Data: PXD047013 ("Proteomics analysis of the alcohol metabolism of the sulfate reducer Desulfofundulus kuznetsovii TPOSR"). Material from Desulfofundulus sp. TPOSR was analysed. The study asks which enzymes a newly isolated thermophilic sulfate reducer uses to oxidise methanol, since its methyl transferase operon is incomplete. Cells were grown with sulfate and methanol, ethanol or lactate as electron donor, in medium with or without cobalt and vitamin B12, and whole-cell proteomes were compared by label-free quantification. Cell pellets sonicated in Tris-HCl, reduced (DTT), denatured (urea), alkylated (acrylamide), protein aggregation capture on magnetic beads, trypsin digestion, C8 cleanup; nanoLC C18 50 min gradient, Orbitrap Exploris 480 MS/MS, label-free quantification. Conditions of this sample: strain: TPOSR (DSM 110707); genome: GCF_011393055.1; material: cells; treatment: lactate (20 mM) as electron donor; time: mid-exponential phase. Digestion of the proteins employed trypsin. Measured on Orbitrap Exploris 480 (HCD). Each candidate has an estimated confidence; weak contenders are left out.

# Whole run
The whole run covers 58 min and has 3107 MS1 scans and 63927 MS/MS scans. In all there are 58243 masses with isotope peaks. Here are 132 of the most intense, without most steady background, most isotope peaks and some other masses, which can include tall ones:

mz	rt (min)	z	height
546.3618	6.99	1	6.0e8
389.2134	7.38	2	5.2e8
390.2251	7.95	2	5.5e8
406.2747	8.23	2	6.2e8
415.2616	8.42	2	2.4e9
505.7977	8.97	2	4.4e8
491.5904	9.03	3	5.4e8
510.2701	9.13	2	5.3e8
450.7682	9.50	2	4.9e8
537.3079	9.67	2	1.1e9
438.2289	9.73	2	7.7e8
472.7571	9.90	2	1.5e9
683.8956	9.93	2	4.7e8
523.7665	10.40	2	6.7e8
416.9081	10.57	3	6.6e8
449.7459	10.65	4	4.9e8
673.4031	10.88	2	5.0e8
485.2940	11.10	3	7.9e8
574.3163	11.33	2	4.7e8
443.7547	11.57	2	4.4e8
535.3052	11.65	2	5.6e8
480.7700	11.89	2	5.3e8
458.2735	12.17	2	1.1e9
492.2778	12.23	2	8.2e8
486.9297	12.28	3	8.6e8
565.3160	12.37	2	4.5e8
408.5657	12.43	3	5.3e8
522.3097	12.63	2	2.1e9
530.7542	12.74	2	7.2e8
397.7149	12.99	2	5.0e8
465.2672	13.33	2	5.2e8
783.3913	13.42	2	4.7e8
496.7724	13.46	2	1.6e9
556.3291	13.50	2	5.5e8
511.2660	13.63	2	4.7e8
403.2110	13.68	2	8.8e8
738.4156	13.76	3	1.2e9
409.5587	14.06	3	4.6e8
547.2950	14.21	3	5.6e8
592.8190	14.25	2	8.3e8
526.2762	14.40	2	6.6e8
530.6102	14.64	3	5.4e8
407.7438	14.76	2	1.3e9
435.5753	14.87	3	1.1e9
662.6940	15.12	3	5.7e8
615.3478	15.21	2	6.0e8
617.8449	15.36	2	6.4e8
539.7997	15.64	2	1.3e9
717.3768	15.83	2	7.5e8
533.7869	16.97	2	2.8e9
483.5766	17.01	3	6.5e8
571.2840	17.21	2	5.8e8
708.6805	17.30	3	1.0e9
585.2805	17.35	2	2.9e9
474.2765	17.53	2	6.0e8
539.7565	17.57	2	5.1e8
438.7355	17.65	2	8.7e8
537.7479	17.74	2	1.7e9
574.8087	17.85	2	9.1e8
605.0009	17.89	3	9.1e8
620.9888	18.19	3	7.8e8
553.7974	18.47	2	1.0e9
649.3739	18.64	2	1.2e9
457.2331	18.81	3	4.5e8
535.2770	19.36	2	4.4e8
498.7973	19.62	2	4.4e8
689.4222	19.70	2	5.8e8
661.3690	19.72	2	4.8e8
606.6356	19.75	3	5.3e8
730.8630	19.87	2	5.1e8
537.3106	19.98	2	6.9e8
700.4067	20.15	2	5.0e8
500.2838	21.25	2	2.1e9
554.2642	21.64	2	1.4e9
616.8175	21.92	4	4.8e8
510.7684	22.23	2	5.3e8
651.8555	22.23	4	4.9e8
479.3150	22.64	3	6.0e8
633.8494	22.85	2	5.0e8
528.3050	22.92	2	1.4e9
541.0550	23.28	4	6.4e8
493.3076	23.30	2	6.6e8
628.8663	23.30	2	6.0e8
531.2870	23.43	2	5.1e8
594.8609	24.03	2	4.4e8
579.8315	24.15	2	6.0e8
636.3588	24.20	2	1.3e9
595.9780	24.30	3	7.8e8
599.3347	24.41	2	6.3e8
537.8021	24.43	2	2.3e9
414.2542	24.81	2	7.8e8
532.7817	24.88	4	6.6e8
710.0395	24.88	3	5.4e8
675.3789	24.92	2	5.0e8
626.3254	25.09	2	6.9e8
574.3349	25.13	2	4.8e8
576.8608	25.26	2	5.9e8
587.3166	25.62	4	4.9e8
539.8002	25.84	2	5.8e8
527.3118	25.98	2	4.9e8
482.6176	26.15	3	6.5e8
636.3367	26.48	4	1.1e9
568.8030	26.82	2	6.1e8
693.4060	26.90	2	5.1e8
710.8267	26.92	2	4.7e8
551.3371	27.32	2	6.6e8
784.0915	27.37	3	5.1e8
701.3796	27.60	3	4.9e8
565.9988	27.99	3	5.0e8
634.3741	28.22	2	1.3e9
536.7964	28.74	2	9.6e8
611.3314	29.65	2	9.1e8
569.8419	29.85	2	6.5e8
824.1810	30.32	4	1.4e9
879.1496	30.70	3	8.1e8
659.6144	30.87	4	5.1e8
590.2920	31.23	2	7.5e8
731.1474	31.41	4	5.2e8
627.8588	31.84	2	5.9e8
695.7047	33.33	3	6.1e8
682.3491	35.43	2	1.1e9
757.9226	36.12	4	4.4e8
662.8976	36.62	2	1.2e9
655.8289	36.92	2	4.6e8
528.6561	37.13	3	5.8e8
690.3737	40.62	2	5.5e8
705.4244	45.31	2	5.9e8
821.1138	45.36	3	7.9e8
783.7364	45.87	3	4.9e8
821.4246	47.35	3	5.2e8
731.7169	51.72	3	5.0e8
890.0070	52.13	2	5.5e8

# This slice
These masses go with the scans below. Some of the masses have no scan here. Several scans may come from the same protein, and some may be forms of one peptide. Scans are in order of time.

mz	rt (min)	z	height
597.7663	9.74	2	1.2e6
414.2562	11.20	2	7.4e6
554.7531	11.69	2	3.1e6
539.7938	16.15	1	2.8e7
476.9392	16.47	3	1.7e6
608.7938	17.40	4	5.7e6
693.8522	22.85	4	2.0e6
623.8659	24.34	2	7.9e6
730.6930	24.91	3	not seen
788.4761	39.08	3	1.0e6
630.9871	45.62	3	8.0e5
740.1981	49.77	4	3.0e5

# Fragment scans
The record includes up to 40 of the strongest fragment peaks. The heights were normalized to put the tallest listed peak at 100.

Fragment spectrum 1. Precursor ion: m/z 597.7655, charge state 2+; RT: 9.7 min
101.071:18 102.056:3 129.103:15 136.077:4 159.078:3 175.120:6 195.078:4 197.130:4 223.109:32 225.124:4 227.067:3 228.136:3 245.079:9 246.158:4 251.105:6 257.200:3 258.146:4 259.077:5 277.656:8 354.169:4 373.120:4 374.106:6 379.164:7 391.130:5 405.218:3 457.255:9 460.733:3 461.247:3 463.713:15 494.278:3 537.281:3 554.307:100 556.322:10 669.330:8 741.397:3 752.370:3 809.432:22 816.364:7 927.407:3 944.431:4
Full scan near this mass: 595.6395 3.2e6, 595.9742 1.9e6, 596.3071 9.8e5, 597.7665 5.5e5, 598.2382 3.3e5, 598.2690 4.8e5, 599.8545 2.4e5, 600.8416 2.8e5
Peak assignments:
101.071	Imm-Q
136.077	Imm-Y
175.120	y1+
223.109	a2+
246.158	y2+
251.105	b2+
277.656	y5++
379.164	b3+
391.130	QM[+15.9949]D internal
457.255	y4+
463.713	y8-H2O++
537.281	y5-NH3+
554.307	y5+
669.330	y6+
752.370	y7-CH4SO+
816.364	y7+
927.407	y8-NH3+
944.431	y8+
Sequence: SYQM[+15.9949]DPPNAR
Probability correct: 99%

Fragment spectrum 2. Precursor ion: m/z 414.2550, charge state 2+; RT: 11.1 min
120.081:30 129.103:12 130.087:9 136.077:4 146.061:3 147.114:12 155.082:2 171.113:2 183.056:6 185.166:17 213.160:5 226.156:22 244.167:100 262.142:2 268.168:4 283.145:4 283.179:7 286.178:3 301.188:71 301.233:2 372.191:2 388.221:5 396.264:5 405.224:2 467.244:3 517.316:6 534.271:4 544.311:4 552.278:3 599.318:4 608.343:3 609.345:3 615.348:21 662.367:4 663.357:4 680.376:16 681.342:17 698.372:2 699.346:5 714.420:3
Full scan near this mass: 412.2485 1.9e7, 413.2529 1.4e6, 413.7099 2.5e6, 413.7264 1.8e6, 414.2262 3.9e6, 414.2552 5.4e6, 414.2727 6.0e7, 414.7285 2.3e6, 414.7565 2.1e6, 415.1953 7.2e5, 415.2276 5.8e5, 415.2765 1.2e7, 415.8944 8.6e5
Peak assignments:
129.103	y1-H2O+
130.087	y1-NH3+
147.114	y1+
185.166	a2+
213.160	b2+
283.179	y3-H2O+
301.188	y3+
388.221	y4+
544.311	y6+
615.348	y7+
714.420	y8+
Sequence: IVAGVSPGK
Probability correct: 99%

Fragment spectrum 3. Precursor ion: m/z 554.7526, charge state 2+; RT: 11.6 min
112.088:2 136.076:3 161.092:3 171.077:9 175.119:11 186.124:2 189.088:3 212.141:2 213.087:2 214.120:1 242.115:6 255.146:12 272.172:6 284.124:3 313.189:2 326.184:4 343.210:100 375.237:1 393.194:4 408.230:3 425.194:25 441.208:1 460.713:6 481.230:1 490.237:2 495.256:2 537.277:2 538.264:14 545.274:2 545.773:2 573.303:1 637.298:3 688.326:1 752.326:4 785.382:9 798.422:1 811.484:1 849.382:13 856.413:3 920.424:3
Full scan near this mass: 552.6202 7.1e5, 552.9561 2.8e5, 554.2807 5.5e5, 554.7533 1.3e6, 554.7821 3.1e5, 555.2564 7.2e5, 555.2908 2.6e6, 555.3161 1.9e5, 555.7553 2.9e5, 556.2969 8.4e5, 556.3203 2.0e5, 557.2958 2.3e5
Peak assignments:
112.088	Imm-R-NH3
161.092	a2+
171.077	b2-H2O+
175.119	y1+
189.088	b2+
242.115	b3-H2O+
284.124	APD internal
375.237	y3+
393.194	y7-CH4SO++
425.194	y7++
460.713	y8++
573.303	y5-CH4SO+
637.298	y5+
688.326	y6-CH4SO+
752.326	y6+
785.382	y7-CH4SO+
849.382	y7+
920.424	y8+
Sequence: TSAPDM[+15.9949]DSLR
Probability correct: 99%

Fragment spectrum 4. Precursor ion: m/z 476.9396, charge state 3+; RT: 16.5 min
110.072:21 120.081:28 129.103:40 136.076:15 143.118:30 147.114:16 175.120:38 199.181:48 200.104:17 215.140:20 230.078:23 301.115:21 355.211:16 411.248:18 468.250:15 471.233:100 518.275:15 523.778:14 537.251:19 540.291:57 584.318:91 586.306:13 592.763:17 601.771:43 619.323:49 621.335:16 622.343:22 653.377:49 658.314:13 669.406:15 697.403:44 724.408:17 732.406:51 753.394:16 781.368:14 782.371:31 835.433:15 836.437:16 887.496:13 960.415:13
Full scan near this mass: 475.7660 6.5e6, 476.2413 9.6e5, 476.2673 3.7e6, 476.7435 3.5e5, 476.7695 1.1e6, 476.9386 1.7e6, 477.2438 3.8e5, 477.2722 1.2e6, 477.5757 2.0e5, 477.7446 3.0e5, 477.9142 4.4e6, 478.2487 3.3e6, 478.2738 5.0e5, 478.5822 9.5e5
Peak assignments:
110.072	Imm-H
129.103	y1-H2O+
136.076	Imm-Y
147.114	y1+
200.104	AGA internal
355.211	y3+
471.233	b5+
518.275	y4+
584.318	b6+
619.323	y5+
669.406	a7+
697.403	b7+
732.406	y6+
Sequence: RAGADIIITYHAK
Probability correct: 99%

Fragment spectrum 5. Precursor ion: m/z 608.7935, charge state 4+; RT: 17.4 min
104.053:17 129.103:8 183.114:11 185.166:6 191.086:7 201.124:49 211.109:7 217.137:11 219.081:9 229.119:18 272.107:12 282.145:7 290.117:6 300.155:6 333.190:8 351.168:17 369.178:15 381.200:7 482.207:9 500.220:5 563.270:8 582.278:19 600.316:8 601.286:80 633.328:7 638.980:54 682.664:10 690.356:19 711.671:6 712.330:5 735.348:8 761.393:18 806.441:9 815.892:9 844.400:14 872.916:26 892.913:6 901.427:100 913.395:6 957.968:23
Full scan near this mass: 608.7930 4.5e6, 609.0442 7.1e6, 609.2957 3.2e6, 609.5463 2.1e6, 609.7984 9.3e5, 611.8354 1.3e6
Peak assignments:
104.053	Imm-M
191.086	SM-CO internal
201.124	a2+
211.109	b2-H2O+
219.081	SM internal
229.119	b2+
272.107	ASM-H2O internal
282.145	b3-H2O+
290.117	ASM internal
300.155	b3+
333.190	y3+
369.178	b4-H2O+
381.200	y8++
500.220	b5-H2O+
563.270	y18+++
582.278	y19+++
601.286	y20+++
633.328	y6+
638.980	y21+++
682.664	y22+++
690.356	y7+
711.671	y23+++
735.348	y24+++
761.393	y8+
815.892	y17++
844.400	y18++
872.916	y19++
892.913	y20-NH3++
901.427	y20++
957.968	y21++
Sequence: EVASMLGGGGGGRPDMAQAGGKDASR
Probability correct: 90%

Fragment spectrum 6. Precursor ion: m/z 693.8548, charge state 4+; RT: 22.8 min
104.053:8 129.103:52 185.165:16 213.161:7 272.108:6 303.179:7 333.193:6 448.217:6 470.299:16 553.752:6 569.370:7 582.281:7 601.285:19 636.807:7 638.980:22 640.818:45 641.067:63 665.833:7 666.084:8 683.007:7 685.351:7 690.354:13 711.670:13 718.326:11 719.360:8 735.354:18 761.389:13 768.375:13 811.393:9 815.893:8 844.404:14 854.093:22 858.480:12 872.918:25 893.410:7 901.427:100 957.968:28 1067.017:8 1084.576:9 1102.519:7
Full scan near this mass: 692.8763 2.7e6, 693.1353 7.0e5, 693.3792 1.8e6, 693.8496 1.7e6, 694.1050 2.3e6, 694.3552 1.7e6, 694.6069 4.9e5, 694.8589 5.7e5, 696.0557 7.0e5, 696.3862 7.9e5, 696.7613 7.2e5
Relative to scan 5, this peptide measures about 340.25 Da heavier. The peaks in common include scan 5's y19++, y19+++, y20++, y20+++, y21++, y21+++, y23+++ and y24+++. Moved by the same mass: scan 5's b2+ to 569.370 (b5+ here).
Peak assignments:
104.053	Imm-M
185.165	a2+
213.161	b2+
333.193	y3+
448.217	y4+
470.299	b4+
569.370	b5+
582.281	y19+++
601.285	y20+++
638.980	y21+++
640.818	y27++++
641.067	y27++++ iso1
690.354	y7+
711.670	y23+++
735.354	y24+++
761.389	y8+
768.375	y25+++
811.393	y26+++
815.893	y17++
844.404	y18++
854.093	y27+++
858.480	b8+
872.918	y19++
901.427	y20++
957.968	y21++
1067.017	y23++
1102.519	y24++
Sequence: LVKEVASMLGGGGGGRPDMAQAGGKDASR
Probability correct: 99%

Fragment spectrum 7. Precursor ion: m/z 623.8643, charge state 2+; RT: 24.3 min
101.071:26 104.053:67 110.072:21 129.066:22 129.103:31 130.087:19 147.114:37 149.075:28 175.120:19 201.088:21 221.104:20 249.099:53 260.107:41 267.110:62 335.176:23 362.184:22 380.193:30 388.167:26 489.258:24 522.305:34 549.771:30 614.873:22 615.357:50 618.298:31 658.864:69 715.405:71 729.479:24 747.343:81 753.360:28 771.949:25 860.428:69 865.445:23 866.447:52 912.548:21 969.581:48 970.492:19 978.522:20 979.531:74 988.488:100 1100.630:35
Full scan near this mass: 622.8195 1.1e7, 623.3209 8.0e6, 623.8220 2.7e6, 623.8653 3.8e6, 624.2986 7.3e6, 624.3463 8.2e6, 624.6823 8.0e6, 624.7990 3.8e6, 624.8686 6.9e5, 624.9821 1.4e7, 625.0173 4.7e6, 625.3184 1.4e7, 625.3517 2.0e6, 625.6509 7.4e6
Peak assignments:
104.053	Imm-M
129.103	y1-H2O+
130.087	y1-NH3+
147.114	y1+
335.176	y3+
615.357	p-NH3++
912.548	b8+
969.581	b9+
1100.630	b10+
Sequence: RVVLETLTGMK
Probability correct: 90%

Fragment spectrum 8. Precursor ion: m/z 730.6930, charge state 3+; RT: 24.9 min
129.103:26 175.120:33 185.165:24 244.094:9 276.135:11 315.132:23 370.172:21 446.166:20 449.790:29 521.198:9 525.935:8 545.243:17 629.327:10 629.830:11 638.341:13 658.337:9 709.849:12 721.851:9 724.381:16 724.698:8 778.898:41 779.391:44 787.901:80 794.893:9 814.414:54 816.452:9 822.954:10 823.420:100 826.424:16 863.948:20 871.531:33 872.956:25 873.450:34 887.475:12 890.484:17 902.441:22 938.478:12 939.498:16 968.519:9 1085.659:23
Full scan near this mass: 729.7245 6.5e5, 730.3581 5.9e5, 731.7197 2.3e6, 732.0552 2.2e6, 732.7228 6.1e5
Peak assignments:
175.120	y1+
244.094	GAD internal
315.132	b4+
449.790	y8++
545.243	b6+
629.830	y11-NH3++
638.341	y11++
778.898	y14-H2O++
779.391	y14-NH3++
787.901	y14++
814.414	y15-H2O++
823.420	y15++
863.948	y16-H2O++
872.956	y16++
873.450	y16++ iso1
938.478	y17++
Sequence: AGADMVAPSDMMDGRVAAIRR
Probability correct: 90%

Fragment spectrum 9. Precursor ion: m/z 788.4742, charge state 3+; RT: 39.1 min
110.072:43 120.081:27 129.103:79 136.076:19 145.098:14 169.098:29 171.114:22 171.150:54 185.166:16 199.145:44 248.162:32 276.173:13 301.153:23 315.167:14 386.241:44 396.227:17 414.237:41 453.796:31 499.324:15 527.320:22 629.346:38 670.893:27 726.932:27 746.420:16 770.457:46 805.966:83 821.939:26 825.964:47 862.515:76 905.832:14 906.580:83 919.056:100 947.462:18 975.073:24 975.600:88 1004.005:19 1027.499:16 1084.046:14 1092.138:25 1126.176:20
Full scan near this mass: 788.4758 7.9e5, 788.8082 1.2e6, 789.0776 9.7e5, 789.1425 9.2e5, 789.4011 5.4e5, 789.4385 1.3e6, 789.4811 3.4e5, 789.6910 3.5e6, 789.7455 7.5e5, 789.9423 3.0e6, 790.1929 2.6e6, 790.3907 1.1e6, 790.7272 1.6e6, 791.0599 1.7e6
Peak assignments:
129.103	y1-H2O+
171.114	b2+
248.162	y2+
301.153	GSGV internal
315.167	b4+
386.241	a5+
396.227	b5-H2O+
414.237	b5+
499.324	a6+
527.320	b6+
726.932	y14++
770.457	y15++
805.966	y16++
862.515	y17++
919.056	y18++
975.600	y19++
Sequence: LGSGVILLASPVGERVNLVAAVTK
Probability correct: 90%

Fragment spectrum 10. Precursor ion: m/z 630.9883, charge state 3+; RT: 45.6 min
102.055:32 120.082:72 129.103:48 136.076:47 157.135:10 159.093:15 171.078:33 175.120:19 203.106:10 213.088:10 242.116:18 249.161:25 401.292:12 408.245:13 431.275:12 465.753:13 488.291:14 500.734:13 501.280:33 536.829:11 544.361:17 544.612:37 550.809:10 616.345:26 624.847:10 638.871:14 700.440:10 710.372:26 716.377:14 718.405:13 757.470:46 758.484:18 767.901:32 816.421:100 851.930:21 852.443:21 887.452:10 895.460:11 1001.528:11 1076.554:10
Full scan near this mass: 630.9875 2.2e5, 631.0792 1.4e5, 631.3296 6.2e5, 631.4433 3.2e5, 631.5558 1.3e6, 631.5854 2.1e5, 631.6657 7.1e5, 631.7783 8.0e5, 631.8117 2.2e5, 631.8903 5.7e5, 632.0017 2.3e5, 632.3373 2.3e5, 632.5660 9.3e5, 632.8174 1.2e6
Relative to scan 3, this peptide measures about 782.45 Da heavier. Recurring here: that scan's y1+. Moved by the same mass, divided by the ion's charge: that scan's y7++ to 816.421 (y14++ here), y8++ to 851.930 (y15++ here).
Peak assignments:
171.078	b2-H2O+
175.120	y1+
242.116	b3-H2O+
401.292	y3+
544.612	y14+++
710.372	y12++
767.901	y13++
816.421	y14++
851.930	y15++
895.460	y16++
Sequence: TSAPDMDSLRAMVDLLR
Probability correct: 90%

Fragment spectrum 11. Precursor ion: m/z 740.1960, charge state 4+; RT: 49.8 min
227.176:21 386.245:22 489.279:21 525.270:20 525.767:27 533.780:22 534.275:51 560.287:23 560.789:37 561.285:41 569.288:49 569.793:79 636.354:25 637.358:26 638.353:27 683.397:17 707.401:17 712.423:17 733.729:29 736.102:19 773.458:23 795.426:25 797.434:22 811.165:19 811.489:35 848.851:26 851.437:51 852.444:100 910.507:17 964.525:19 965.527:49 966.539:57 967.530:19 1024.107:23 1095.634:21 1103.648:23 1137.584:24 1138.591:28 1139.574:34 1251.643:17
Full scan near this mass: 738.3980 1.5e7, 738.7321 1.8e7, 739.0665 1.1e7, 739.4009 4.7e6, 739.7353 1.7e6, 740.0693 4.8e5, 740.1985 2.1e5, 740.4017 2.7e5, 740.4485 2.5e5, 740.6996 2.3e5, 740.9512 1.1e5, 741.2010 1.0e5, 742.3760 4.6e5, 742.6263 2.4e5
Peak assignments:
773.458	y22+++
811.165	y23+++
848.851	y24+++
1024.107	y19++
Sequence: LGSGVILLASPVGERVNLVAAVTKDLLPR
Probability correct: 60%
Other candidates: another sequence or form (prob. 40%)

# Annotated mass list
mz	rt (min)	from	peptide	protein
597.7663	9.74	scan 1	SYQM[+15.9949]DPPNAR	Delta-aminolevulinic acid dehydratase (A0A1M6L797)
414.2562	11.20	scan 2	IVAGVSPGK	sucD
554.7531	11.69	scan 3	TSAPDM[+15.9949]DSLR	alaS
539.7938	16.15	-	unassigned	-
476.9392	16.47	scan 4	RAGADIIITYHAK	Delta-aminolevulinic acid dehydratase (A0A1M6L797)
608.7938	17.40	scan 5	EVASMLGGGGGGRPDMAQAGGKDASR	alaS
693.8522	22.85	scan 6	LVKEVASMLGGGGGGRPDMAQAGGKDASR	alaS
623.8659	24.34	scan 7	RVVLETLTGMK	Delta-aminolevulinic acid dehydratase (A0A1M6L797)
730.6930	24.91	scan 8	AGADMVAPSDMMDGRVAAIRR	Delta-aminolevulinic acid dehydratase (A0A1M6L797)
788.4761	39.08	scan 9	LGSGVILLASPVGERVNLVAAVTK	alaS
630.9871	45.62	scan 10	TSAPDMDSLRAMVDLLR	alaS
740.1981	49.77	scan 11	LGSGVILLASPVGERVNLVAAVTKDLLPR (uncertain)	alaS, if the peptide is right

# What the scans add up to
- Scans 1, 4, 7 and 8: 4 peptides of Delta-aminolevulinic acid dehydratase (SAMN02745219_03070, A0A1M6L797, Desulfofundulus thermosubterraneus). These scans cover residues 157-177, 219-228 and 293-316 of its 325 residues.
- Scans 3, 5, 6, 9 and 10: 5 peptides of Alanine--tRNA ligase (alaS, A0A1M6ID53, Desulfofundulus thermosubterraneus). These scans cover residues 778-794, 797-820 and 832-860 of its 878 residues. Scan 11 may belong here too.